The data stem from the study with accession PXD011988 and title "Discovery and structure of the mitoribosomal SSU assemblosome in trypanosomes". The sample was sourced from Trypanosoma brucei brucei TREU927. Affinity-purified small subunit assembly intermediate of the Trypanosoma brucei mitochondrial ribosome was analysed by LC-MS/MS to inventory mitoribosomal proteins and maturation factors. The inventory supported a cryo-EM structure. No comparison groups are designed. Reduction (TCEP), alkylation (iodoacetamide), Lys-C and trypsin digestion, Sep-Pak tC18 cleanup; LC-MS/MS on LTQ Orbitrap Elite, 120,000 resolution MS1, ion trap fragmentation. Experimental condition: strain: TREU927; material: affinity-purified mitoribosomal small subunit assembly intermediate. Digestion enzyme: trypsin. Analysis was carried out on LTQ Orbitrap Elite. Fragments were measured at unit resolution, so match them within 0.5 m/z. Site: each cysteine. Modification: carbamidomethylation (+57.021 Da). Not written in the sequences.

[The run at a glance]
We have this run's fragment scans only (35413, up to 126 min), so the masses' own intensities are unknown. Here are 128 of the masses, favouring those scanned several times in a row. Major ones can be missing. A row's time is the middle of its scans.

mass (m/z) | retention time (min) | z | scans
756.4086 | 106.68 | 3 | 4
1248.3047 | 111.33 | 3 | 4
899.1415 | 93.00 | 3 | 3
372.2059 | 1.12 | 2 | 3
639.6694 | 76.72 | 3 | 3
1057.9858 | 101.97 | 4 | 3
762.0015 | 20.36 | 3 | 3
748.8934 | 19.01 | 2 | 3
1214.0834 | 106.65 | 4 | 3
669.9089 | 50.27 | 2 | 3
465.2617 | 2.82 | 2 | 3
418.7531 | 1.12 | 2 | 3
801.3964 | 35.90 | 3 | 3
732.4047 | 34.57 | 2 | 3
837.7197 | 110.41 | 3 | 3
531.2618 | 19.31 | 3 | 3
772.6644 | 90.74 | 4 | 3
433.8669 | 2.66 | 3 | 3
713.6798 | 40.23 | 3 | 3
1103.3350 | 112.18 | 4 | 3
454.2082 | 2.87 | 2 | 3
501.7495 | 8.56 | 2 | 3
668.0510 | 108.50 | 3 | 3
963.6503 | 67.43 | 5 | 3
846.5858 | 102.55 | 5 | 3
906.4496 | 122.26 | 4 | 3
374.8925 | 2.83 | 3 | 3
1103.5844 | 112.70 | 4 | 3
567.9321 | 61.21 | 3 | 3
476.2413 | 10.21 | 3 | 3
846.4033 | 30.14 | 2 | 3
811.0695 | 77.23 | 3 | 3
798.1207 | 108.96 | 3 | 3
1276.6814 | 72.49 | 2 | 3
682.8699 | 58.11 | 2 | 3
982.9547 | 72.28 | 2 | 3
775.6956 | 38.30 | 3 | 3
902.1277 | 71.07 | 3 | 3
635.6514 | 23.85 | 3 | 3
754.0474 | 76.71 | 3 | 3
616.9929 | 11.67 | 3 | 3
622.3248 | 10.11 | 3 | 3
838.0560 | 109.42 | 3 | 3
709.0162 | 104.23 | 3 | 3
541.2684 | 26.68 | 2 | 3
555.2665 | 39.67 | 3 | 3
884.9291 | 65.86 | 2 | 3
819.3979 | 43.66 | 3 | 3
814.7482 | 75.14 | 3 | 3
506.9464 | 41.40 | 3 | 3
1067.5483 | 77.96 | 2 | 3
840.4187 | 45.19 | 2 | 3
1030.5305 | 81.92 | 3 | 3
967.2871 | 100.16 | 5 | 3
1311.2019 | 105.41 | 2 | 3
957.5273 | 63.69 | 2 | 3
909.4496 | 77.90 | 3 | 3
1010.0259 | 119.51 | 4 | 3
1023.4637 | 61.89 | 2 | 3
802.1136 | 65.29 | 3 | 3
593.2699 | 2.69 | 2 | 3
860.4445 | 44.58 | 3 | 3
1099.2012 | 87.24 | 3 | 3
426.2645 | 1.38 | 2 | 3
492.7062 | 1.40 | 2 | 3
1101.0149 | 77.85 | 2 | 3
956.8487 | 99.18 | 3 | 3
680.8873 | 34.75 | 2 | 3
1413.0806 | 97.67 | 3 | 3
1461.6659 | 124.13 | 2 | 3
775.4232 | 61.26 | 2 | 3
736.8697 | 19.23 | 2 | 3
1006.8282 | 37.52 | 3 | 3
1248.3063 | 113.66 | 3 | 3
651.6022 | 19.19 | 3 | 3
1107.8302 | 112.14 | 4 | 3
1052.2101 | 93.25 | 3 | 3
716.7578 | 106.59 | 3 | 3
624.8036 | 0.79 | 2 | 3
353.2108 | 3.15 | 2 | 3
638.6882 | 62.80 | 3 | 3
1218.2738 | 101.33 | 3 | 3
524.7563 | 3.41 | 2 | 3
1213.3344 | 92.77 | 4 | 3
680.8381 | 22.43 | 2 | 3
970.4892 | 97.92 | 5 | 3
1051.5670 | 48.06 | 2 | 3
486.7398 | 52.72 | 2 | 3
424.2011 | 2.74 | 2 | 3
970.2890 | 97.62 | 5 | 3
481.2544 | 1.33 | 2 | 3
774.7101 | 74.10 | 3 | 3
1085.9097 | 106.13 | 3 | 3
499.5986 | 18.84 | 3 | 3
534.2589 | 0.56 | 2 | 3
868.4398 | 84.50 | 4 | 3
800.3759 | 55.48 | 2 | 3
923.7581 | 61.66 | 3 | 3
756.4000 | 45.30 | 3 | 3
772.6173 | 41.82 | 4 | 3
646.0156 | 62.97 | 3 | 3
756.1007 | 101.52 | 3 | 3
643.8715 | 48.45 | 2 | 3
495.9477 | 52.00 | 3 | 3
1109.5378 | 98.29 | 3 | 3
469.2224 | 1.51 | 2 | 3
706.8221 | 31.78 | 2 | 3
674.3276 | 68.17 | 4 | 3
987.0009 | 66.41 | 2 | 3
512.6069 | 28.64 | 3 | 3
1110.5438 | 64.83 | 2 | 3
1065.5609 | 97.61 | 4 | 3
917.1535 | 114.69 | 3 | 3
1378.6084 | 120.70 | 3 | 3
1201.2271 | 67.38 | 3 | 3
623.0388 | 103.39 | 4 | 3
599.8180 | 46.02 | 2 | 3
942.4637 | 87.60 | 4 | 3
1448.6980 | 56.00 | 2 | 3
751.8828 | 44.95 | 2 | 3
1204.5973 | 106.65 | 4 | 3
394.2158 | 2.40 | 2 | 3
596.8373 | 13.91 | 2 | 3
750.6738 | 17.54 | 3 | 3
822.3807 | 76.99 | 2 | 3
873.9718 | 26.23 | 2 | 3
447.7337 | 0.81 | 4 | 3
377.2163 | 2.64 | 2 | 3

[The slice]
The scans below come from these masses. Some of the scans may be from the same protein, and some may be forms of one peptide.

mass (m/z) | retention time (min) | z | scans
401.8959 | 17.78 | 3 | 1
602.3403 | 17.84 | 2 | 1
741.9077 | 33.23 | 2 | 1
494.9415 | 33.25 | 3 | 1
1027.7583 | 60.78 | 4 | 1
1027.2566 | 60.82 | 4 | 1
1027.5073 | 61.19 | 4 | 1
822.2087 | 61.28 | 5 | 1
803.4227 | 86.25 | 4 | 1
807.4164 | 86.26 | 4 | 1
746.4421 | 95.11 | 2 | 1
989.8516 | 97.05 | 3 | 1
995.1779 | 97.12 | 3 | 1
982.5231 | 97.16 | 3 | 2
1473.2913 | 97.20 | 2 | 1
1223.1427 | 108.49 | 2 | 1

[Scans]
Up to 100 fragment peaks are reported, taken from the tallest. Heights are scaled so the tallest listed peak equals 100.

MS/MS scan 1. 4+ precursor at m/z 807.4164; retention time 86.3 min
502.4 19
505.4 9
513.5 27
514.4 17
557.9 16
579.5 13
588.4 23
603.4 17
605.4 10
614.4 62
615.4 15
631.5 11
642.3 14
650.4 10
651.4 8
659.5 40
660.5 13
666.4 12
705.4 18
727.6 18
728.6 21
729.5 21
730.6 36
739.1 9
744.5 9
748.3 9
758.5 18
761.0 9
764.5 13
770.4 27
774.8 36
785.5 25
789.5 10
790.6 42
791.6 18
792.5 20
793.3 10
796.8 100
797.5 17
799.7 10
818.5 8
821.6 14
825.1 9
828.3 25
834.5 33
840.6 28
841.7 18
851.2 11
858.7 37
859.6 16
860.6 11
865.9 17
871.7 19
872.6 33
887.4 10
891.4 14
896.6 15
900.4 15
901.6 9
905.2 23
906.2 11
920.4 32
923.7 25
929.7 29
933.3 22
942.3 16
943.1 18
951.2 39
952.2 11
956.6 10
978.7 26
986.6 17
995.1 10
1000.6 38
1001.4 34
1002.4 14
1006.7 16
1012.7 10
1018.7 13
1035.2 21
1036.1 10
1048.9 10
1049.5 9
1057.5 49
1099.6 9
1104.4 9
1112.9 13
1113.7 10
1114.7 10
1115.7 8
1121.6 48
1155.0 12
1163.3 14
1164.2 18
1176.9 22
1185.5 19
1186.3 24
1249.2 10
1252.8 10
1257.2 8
Putative peptide: SRGSLSAAQQQLVQLETSVYSDILTPLQR and a potassium ion in place of a proton (+37.956 Da), position not fixed by the fragments
Est. probability: 90%
Peak annotations:
- y4, 513.5
- b6, 588.4
- y5, 614.4
- y5 M+1, 615.4
- b7, 659.5
- b7 M+1, 660.5
- y6, 727.6
- b8, 730.6
- y7, 840.6
- y7 M+1, 841.7
- b9, 858.7
- b9 M+1, 859.6
- y16++, 951.2
- b10, 986.6
- y17++, 1000.6
- y18++, 1057.5
- b11, 1114.7
- b11 M+1, 1115.7
- y19++, 1121.6
- y21++, 1249.2

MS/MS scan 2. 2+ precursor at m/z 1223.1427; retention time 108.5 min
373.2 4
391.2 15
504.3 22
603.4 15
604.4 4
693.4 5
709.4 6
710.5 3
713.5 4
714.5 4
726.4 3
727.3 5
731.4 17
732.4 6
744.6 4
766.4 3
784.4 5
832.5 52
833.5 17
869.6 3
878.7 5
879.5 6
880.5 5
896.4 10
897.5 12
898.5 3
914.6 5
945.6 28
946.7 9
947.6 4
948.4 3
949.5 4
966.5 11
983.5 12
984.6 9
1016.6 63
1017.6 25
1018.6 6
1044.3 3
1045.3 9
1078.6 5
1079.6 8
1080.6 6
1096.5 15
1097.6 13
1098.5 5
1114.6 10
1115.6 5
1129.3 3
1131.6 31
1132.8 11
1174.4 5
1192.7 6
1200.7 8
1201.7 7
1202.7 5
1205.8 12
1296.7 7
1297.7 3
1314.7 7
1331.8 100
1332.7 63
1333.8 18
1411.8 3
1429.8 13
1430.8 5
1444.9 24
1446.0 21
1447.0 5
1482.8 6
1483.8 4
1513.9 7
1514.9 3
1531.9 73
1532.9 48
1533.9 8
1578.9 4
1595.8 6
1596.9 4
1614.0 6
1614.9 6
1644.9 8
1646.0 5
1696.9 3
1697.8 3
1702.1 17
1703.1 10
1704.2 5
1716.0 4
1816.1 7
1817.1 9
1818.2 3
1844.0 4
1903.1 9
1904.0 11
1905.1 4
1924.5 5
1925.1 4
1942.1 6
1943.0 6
Putative peptide: GLGEWSNGLSILSDALTQVIESR
Est. probability: 90%
Peak annotations:
- y3-H2O, 373.2
- y3, 391.2
- y4, 504.3
- y5, 603.4
- y5 M+1, 604.4
- y6-H2O, 713.5
- y6-NH3, 714.5
- b7-H2O, 726.4
- b7-NH3, 727.3
- y6, 731.4
- y6 M+1, 732.4
- b8-NH3, 784.4
- y7, 832.5
- y7 M+1, 833.5
- b9-H2O, 896.4
- b9-NH3, 897.5
- b9-NH3 M+1, 898.5
- b9, 914.6
- y8, 945.6
- y8 M+1, 946.7
- b10-H2O, 983.5
- b10-H2O M+1, 984.6
- y9, 1016.6
- y9 M+1, 1017.6
- y19++, 1045.3
- b11-H2O, 1096.5
- b11, 1114.6
- b11 M+1, 1115.6
- y10, 1131.6
- y10 M+1, 1132.8
- y11-H2O, 1200.7
- b13-H2O, 1296.7
- y12, 1331.8
- y12 M+1, 1332.7
- b14-H2O, 1411.8
- b14, 1429.8
- b14 M+1, 1430.8
- y13, 1444.9
- y13 M+1, 1446.0
- b15-H2O, 1482.8
- y14-H2O, 1513.9
- y14, 1531.9
- y14 M+1, 1532.9
- b16-H2O, 1595.8
- b16, 1614.0
- b16 M+1, 1614.9
- y15, 1644.9
- y15 M+1, 1646.0
- b17-H2O, 1696.9
- y16, 1702.1
- y16 M+1, 1703.1
- y17, 1816.1
- y17 M+1, 1817.1
- y18, 1903.1
- y18 M+1, 1904.0
- b19, 1942.1
- b19 M+1, 1943.0

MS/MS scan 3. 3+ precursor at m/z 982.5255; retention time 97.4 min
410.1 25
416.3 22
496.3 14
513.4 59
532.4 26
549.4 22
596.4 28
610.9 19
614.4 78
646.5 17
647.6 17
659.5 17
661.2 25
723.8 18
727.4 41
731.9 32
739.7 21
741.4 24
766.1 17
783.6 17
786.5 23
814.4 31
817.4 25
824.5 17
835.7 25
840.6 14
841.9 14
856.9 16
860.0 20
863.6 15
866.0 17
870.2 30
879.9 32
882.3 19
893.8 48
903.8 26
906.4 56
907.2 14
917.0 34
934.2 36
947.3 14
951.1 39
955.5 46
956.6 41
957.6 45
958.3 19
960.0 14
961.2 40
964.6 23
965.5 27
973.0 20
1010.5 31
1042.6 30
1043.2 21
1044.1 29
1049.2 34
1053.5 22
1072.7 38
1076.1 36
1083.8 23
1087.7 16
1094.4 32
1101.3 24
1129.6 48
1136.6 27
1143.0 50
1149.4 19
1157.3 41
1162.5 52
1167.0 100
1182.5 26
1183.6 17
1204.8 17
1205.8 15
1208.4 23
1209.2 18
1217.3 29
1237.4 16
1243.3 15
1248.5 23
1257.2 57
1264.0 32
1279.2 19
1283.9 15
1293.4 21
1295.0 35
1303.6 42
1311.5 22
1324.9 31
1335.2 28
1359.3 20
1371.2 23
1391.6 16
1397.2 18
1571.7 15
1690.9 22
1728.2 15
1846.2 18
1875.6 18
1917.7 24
Compared with scan 1, this peptide measures about 281.08 Da lighter. Recurring here: scan 1's y4, y5, y6 and y7.
Putative peptide: GSLSAAQQQLVQLETSVYSDILTPLQR
Est. probability: 90%
Peak annotations:
- y3 or b5, 416.3
- y4-NH3, 496.3
- y4, 513.4
- y5-H2O, 596.4
- y5, 614.4
- y6, 727.4
- y7, 840.6
- y8, 955.5
- y9, 1042.6
- b20++, 1053.5
- b21-H2O++, 1101.3
- b22++, 1167.0
- b23++, 1217.3
- b13, 1324.9
- y12, 1391.6

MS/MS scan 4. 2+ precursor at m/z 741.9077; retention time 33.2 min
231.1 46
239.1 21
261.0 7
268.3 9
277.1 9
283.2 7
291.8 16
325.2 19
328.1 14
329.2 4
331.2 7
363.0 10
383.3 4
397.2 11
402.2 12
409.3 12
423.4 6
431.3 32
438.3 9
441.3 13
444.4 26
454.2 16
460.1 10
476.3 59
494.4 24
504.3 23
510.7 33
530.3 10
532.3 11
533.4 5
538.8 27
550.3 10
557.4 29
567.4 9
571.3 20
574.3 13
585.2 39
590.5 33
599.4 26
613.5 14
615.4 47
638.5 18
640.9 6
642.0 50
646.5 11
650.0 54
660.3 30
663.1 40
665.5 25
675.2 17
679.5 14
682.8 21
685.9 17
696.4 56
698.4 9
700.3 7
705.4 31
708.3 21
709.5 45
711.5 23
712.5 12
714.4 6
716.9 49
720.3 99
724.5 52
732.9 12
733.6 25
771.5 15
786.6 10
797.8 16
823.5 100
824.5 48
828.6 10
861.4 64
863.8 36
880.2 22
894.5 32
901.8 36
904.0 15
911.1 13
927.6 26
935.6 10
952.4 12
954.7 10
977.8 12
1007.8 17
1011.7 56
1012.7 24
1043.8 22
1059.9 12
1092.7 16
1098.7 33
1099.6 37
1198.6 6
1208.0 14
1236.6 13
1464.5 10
Putative peptide: LATVSGMPHLLSTR
Est. probability: 99%
Peak annotations:
- b3-H2O, 268.3
- b5-H2O, 454.2
- y4, 476.3
- y11++, 599.4
- y12-H2O++, 640.9
- y12++, 650.0
- b7, 660.3
- parent-H2O++, 732.9
- y7, 823.5
- y7 M+1, 824.5
- b9, 894.5
- y8, 954.7
- y9, 1011.7
- y9 M+1, 1012.7
- a11, 1092.7
- y10, 1098.7

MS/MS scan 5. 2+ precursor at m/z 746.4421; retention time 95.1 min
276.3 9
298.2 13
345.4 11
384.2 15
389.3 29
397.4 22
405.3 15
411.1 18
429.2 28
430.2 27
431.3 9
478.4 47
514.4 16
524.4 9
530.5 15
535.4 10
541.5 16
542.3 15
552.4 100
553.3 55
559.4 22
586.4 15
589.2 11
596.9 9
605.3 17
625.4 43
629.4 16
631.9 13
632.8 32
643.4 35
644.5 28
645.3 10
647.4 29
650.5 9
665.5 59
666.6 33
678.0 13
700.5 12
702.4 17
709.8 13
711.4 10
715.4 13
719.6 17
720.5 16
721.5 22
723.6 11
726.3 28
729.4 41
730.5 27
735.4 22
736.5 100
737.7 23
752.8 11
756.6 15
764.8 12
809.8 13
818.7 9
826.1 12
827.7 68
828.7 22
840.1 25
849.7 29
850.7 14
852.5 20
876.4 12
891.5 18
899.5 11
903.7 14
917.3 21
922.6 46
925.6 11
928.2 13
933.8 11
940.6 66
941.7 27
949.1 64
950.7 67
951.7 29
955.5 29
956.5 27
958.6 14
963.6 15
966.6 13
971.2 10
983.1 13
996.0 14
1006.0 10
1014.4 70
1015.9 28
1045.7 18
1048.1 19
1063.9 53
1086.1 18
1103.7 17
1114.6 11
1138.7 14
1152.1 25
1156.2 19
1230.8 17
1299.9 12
Putative peptide: DSLLITLALYTLR
Est. probability: 99%
Peak annotations:
- b3-H2O, 298.2
- y3, 389.3
- b4, 429.2
- a5, 514.4
- b5-H2O, 524.4
- y4-NH3, 535.4
- y4, 552.4
- y10++, 589.2
- b6, 643.4
- y5, 665.5
- y5 M+1, 666.6
- y6, 736.5
- parent-H2O++, 737.7
- b7, 756.6
- b8, 827.7
- b8 M+1, 828.7
- y7, 849.7
- y7 M+1, 850.7
- b9-H2O, 922.6
- b9, 940.6
- b9 M+1, 941.7
- y8, 950.7
- y8 M+1, 951.7
- y9, 1063.9
- b10, 1103.7
- b12-H2O, 1299.9

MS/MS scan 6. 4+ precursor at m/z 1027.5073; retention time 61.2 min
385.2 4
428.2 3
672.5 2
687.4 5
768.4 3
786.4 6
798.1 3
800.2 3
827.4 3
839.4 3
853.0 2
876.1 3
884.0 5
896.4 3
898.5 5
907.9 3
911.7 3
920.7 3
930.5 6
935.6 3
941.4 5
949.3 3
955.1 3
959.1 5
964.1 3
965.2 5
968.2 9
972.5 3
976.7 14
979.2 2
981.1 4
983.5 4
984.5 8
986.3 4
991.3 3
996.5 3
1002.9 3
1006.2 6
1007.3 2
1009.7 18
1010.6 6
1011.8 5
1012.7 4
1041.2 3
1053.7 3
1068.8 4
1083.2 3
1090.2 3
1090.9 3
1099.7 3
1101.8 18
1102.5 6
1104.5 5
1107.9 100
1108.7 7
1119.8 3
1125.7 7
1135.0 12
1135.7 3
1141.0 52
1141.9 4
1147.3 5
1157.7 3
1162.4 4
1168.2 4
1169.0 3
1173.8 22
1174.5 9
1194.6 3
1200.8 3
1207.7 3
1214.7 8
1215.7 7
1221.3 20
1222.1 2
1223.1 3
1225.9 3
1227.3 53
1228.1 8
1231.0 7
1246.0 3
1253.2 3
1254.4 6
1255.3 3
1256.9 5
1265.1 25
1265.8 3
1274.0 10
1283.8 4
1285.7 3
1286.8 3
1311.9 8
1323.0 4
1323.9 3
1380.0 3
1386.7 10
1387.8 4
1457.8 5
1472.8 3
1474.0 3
Putative peptide: GEQLCVVPESHILHGEIADSVLQHATAGGNFTSYAELR as its M+1 isotope
Est. probability: 90%
Peak annotations:
- b4, 428.2
- b6, 687.4
- b7, 786.4
- y7, 839.4
- y18++, 968.2
- b18-H2O++, 976.7
- y31-H2O+++, 1101.8
- y31+++, 1107.9
- y32-H2O+++ or y32-NH3+++, 1135.0
- y32+++, 1141.0
- y10, 1157.7
- y33+++, 1173.8
- y11, 1214.7
- y11 M+1, 1215.7
- y34-H2O+++ or y34-NH3+++, 1221.3
- y34+++, 1227.3
- y35+++, 1265.1
- b36+++, 1274.0
- y12, 1285.7
- y12 M+1, 1286.8
- y13, 1386.7
- y13 M+1, 1387.8
- y14, 1457.8

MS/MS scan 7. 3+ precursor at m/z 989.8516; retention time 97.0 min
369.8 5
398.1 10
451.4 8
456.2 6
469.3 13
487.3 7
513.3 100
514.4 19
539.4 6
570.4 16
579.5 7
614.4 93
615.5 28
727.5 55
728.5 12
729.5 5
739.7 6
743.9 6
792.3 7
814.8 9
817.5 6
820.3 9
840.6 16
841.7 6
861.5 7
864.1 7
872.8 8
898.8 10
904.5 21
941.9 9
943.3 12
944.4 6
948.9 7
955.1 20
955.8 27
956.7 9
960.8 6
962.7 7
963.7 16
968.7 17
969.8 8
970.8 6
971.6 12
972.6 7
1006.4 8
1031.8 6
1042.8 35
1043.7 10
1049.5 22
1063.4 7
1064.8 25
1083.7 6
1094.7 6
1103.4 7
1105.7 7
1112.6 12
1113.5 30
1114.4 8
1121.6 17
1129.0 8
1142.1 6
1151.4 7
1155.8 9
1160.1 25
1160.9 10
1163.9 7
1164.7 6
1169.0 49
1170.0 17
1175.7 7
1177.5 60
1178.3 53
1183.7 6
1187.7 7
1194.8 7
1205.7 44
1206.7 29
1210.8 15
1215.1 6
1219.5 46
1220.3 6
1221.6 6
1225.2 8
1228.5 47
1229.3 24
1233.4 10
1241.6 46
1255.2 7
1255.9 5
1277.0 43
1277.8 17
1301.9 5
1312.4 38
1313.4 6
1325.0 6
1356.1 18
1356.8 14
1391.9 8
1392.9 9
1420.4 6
Relative to scan 3, the neutral mass is about 21.98 Da heavier. Recurring here: scan 3's y4, y5, y6, y7, y8, y9 and y12. Moved by the same mass, divided by the ion's charge: that scan's b20++ to 1064.8, b23++ to 1228.5.
Putative peptide: GSLSAAQQQLVQLETSVYSDILTPLQR + a sodium ion in place of a proton (+21.982 Da) (site open)
Est. probability: 90%
Peak annotations:
- b6-H2O, 469.3
- b6, 487.3
- y4, 513.3
- y4 M+1, 514.4
- y5, 614.4
- y6, 727.5
- y6 M+1, 728.5
- y7, 840.6
- y7 M+1, 841.7
- y16++, 943.3
- y8, 955.8
- y8 M+1, 956.7
- b18++, 963.7
- y9, 1042.8
- y9 M+1, 1043.7
- y18++, 1049.5
- b20++, 1064.8
- b11, 1083.7
- y19++, 1113.5
- y20++, 1177.5
- y10-H2O, 1187.7
- y10, 1205.7
- y10 M+1, 1206.7
- b23-H2O++, 1219.5
- b23++, 1228.5
- y21++, 1241.6
- y22++ or b24++, 1277.0
- y23++, 1312.4
- y24++, 1356.1
- y12, 1391.9
- y12 M+1, 1392.9

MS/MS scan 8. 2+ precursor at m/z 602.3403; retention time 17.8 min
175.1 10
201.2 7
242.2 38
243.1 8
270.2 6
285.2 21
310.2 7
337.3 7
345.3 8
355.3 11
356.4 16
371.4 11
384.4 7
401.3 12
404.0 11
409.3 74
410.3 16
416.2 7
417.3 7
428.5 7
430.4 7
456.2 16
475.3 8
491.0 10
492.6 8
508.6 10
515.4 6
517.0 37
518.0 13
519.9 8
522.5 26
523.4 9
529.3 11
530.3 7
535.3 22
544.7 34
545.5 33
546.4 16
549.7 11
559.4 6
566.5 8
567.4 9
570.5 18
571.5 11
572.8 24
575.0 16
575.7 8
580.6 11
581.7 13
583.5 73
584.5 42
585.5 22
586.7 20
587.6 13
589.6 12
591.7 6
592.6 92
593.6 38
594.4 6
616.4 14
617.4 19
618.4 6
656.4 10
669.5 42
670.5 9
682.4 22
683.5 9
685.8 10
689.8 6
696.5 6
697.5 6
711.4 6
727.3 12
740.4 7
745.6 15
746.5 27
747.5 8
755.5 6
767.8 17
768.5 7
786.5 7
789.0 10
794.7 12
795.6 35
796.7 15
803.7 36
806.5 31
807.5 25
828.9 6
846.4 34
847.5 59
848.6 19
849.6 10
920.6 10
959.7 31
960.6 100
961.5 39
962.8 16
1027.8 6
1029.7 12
Putative peptide: AVNLHFIPHR
Est. probability: 99%
Peak annotations:
- y1, 175.1
- b3, 285.2
- y6++, 404.0
- y3, 409.3
- y3 M+1, 410.3
- y4, 522.5
- y4 M+1, 523.4
- b5, 535.3
- y5, 669.5
- y5 M+1, 670.5
- b6, 682.4
- b6 M+1, 683.5
- b7, 795.6
- b7 M+1, 796.7
- y6, 806.5
- b9, 1029.7

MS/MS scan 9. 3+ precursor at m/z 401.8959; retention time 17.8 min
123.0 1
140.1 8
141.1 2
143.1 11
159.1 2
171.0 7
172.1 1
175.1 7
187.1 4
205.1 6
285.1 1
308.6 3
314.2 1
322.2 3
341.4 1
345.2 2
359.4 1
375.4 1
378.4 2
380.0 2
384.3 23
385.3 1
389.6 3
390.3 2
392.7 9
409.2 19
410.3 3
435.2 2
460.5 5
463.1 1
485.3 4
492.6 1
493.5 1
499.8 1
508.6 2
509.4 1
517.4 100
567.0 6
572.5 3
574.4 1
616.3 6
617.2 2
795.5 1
Putative peptide: AVNLHFIPHR
Est. probability: 99%
Peak annotations:
- a2, 143.1
- b2, 171.0
- y1, 175.1
- y3++, 205.1
- y3, 409.2
- y3 M+1, 410.3
- y7++, 460.5
- y8++, 517.4
- y9++, 567.0

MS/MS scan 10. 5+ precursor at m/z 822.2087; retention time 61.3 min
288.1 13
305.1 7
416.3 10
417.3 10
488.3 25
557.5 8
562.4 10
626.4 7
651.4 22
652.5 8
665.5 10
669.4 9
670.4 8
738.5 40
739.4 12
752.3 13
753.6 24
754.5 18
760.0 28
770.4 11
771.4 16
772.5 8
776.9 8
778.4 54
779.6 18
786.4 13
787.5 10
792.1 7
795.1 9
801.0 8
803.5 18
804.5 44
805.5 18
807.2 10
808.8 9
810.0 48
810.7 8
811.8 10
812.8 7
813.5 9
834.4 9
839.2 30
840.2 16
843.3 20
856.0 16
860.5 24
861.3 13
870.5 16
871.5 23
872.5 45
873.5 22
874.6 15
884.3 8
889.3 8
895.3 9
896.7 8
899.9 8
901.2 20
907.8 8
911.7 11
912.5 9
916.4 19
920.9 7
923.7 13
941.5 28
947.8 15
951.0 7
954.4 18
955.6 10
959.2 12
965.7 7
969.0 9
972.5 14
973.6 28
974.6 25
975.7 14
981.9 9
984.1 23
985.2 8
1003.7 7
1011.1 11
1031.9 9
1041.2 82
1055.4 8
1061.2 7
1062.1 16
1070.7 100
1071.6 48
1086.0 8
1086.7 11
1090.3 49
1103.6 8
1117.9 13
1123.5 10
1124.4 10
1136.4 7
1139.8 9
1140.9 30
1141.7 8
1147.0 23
Putative peptide: GEQLCVVPESHILHGEIADSVLQHATAGGNFTSYAELR as its M+1 isotope
Est. probability: 85%
Alternative assignments: something unlisted, probability 15%
Peak annotations:
- y2, 288.1
- y3, 417.3
- y4, 488.3
- y5, 651.4
- y5 M+1, 652.5
- y6, 738.5
- y6 M+1, 739.4
- b7, 786.4
- b30+++, 1041.2
- b20++, 1086.7
- b31+++, 1090.3
- b21++, 1136.4
- y32+++, 1140.9

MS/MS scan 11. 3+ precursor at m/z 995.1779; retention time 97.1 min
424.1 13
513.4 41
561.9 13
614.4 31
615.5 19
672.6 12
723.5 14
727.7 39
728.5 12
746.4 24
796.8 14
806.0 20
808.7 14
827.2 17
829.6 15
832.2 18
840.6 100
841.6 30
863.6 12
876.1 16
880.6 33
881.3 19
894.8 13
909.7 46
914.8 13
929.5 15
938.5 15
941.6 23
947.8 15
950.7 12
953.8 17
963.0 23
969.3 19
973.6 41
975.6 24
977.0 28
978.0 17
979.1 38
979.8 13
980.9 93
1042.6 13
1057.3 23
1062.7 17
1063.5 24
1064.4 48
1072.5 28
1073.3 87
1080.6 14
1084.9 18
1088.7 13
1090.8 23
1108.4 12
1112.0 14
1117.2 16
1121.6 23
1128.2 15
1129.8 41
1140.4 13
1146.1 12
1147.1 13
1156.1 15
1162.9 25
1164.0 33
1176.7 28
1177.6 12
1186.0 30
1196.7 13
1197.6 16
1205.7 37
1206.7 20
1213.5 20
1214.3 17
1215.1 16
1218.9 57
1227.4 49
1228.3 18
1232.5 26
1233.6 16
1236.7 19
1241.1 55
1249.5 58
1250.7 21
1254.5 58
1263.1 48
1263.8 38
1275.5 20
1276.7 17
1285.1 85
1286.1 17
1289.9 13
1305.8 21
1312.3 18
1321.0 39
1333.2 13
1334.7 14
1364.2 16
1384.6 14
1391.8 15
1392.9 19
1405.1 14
Against scan 3, this peptide measures about 37.96 Da heavier. The peaks in common include scan 3's y4, y5, y6, y7, y9 and y12. Shifted by that mass, divided by the ion's charge: scan 3's b20++ to 1072.5, b22++ to 1186.0.
Putative peptide: GSLSAAQQQLVQLETSVYSDILTPLQR with a potassium ion in place of a proton (+37.956 Da) (unlocalised)
Est. probability: 90%
Peak annotations:
- y4, 513.4
- y5, 614.4
- y6, 727.7
- y6 M+1, 728.5
- y7, 840.6
- y7 M+1, 841.6
- y9, 1042.6
- y18++, 1057.3
- b20++, 1072.5
- b22++, 1186.0
- y10, 1205.7
- y10 M+1, 1206.7
- b23-H2O++, 1227.4
- y21++, 1249.5
- y22++ or b24++, 1285.1
- y12, 1391.8

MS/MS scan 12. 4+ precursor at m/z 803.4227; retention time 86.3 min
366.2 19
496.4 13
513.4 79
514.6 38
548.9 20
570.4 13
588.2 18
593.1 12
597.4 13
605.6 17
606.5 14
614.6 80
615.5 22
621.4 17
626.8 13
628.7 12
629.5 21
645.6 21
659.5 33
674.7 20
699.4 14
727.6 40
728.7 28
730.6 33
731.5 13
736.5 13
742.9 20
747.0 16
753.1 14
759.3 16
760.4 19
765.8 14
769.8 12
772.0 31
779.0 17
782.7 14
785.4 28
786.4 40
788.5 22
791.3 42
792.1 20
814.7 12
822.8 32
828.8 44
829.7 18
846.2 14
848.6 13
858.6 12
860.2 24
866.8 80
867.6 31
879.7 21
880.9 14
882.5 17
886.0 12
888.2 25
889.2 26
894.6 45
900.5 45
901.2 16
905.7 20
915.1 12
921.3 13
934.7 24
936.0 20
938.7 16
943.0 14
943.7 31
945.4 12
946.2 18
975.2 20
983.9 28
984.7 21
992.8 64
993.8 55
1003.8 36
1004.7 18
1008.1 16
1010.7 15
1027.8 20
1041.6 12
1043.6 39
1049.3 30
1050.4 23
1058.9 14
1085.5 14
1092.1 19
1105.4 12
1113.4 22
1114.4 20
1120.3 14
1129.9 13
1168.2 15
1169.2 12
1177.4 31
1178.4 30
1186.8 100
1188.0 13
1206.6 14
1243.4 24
Putative peptide: no confident match

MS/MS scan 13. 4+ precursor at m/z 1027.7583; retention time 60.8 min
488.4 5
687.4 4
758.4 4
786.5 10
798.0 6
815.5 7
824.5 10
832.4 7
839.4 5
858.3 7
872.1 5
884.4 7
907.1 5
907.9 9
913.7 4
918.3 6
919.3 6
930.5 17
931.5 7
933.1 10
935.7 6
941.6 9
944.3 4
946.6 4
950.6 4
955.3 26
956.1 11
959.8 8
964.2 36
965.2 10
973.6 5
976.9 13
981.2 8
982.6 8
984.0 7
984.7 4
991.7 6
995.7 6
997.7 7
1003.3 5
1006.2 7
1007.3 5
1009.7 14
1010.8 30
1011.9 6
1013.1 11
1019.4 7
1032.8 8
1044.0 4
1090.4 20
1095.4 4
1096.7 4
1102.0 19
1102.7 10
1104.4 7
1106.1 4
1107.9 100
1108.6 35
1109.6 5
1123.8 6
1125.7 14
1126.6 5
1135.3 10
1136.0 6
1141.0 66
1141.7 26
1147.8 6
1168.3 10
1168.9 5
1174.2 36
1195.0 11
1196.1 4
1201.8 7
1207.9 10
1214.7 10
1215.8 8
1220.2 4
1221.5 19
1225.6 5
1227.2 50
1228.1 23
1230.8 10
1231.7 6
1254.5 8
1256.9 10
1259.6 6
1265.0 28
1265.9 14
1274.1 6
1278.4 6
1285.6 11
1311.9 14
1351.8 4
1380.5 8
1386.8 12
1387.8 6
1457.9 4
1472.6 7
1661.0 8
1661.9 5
Putative peptide: GEQLCVVPESHILHGEIADSVLQHATAGGNFTSYAELR as its M+2 isotope
Est. probability: 98%
Peak annotations:
- y4, 488.4
- b6, 687.4
- b7, 786.5
- y7, 839.4
- y31+++, 1107.9
- b21++, 1136.0
- y32+++, 1141.0
- y11, 1214.7
- y11 M+1, 1215.8
- y23++, 1225.6
- y34+++, 1227.2
- b35+++, 1230.8
- y24++, 1254.5
- b23++, 1256.9
- y12, 1285.6
- y13, 1386.8
- y13 M+1, 1387.8
- y14, 1457.9
- y31++, 1661.0

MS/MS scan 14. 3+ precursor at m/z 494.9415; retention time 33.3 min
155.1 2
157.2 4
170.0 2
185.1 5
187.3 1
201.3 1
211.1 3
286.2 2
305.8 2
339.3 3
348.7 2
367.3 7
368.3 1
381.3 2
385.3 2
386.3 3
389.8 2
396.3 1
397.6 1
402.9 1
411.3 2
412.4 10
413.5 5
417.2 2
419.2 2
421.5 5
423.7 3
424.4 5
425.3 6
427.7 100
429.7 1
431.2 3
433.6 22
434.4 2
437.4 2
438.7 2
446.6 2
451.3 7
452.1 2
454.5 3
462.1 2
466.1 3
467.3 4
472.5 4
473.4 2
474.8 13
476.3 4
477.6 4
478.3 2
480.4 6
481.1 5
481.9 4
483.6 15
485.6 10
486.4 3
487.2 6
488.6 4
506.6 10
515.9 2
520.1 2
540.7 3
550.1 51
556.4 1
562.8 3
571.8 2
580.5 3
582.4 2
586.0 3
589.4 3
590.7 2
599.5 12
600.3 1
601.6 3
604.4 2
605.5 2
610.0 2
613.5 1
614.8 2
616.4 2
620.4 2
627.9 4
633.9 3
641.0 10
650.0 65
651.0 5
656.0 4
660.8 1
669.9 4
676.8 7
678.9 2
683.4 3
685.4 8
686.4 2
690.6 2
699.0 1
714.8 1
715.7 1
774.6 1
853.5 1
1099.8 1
Same neutral mass as scan 4, at another charge and at about the same time. Shared peaks include scan 4's y4, y11++ and y12++.
Putative peptide: LATVSGMPHLLSTR
Est. probability: 98%
Peak annotations:
- b2, 185.1
- b3, 286.2
- y7++, 412.4
- y12-H2O+++, 427.7
- y12+++, 433.6
- y4, 476.3
- y9++, 506.6
- y10++, 550.1
- y5, 589.4
- y11++, 599.5
- y12-H2O++, 641.0
- y12++, 650.0
- y13++, 685.4

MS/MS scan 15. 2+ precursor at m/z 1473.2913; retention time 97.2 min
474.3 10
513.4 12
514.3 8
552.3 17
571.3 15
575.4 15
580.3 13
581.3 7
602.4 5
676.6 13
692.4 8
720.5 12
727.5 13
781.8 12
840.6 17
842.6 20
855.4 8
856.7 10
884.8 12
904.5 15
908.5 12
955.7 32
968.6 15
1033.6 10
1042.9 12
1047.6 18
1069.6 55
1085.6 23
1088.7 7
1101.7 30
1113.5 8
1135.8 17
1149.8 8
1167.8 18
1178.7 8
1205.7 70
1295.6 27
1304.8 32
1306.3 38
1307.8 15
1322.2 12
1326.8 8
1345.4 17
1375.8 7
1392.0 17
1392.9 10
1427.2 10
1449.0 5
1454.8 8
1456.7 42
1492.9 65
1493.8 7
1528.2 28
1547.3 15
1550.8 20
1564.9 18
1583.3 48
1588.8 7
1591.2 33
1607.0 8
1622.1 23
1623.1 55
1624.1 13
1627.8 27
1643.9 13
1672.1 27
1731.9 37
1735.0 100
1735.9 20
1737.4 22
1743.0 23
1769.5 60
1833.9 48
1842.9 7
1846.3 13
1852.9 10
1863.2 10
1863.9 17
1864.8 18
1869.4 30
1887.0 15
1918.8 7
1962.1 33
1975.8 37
The same neutral mass as scan 3, at another charge and at about the same time. Recurring here: that scan's y4, y6, y7 and y8.
Putative peptide: GSLSAAQQQLVQLETSVYSDILTPLQR
Est. probability: 90%
Peak annotations:
- y4, 513.4
- y6, 727.5
- y7, 840.6
- y8, 955.7
- y10, 1205.7
- y11, 1304.8
- b13-NH3, 1307.8
- y13, 1492.9
- y13 M+1, 1493.8
- y14, 1622.1
- y15, 1735.0
- y15 M+1, 1735.9
- y16, 1863.2
- b18-NH3, 1887.0
- y17, 1962.1

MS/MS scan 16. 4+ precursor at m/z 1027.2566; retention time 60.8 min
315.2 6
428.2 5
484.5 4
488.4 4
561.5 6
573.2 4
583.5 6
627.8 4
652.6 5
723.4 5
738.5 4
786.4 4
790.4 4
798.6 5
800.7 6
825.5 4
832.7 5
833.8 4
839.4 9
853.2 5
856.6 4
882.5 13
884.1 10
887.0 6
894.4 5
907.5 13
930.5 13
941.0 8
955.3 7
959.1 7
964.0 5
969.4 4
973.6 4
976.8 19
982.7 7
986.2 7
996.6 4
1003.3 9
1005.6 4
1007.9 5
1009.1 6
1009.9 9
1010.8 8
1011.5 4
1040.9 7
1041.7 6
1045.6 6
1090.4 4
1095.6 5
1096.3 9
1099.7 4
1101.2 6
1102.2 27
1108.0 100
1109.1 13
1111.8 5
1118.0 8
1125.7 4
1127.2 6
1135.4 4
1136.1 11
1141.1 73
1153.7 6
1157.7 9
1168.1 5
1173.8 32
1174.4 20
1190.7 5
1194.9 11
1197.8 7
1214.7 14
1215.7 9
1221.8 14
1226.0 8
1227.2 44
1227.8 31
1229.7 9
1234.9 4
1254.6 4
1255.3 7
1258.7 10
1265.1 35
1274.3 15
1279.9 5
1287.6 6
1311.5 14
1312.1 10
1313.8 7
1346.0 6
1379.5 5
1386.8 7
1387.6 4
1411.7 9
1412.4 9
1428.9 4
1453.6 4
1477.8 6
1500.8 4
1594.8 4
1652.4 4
Putative peptide: GEQLCVVPESHILHGEIADSVLQHATAGGNFTSYAELR
Est. probability: 98%
Peak annotations:
- b3, 315.2
- b4, 428.2
- y4, 488.4
- y6, 738.5
- b7, 786.4
- y7, 839.4
- y25+++, 882.5
- b24+++, 884.1
- b25+++, 907.5
- b10, 1099.7
- y31+++, 1108.0
- b21++, 1136.1
- y10, 1157.7
- y33+++, 1173.8
- y11, 1214.7
- y11 M+1, 1215.7
- y23++, 1226.0
- y34+++, 1227.2
- y35+++, 1265.1
- b37+++, 1311.5
- y13, 1386.8
- b26++, 1411.7
- y15, 1594.8

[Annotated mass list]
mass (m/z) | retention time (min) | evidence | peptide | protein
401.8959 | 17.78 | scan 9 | AVNLHFIPHR | SET domain-containing protein (Q382I1)
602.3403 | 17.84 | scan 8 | AVNLHFIPHR | SET domain-containing protein (Q382I1)
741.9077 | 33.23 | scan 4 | LATVSGMPHLLSTR | SET domain-containing protein (Q382I1)
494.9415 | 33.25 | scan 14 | LATVSGMPHLLSTR | SET domain-containing protein (Q382I1)
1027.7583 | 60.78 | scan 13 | GEQLCVVPESHILHGEIADSVLQHATAGGNFTSYAELR as its M+2 isotope | SET domain-containing protein (Q382I1)
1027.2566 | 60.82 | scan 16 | GEQLCVVPESHILHGEIADSVLQHATAGGNFTSYAELR | SET domain-containing protein (Q382I1)
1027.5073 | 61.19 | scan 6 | GEQLCVVPESHILHGEIADSVLQHATAGGNFTSYAELR as its M+1 isotope | SET domain-containing protein (Q382I1)
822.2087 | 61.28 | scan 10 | GEQLCVVPESHILHGEIADSVLQHATAGGNFTSYAELR as its M+1 isotope | SET domain-containing protein (Q382I1)
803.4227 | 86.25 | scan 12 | unlabelled | -
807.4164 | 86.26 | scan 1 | SRGSLSAAQQQLVQLETSVYSDILTPLQR with a potassium ion in place of a proton (+37.956 Da); the site is not settled | SET domain-containing protein (Q382I1)
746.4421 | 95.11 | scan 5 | DSLLITLALYTLR | SET domain-containing protein (Q382I1)
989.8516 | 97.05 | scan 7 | GSLSAAQQQLVQLETSVYSDILTPLQR with a sodium ion in place of a proton (+21.982 Da) (unlocalised) | SET domain-containing protein (Q382I1)
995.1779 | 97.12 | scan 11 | GSLSAAQQQLVQLETSVYSDILTPLQR with a potassium ion in place of a proton (+37.956 Da); the site is not settled | SET domain-containing protein (Q382I1)
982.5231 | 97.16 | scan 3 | GSLSAAQQQLVQLETSVYSDILTPLQR | SET domain-containing protein (Q382I1)
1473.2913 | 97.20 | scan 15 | GSLSAAQQQLVQLETSVYSDILTPLQR | SET domain-containing protein (Q382I1)
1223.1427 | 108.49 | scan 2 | GLGEWSNGLSILSDALTQVIESR | SET domain-containing protein (Q382I1)

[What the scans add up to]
- Scans 1, 2, 3, 4, 5, 6, 7, 8, 9, 10, 11, 13, 14, 15 and 16: 7 peptides of SET domain-containing protein (Tb11.01.5160, Q382I1). These scans cover residues 66-88, 112-149, 152-178, 296-324 and 369-378 of its 601 residues.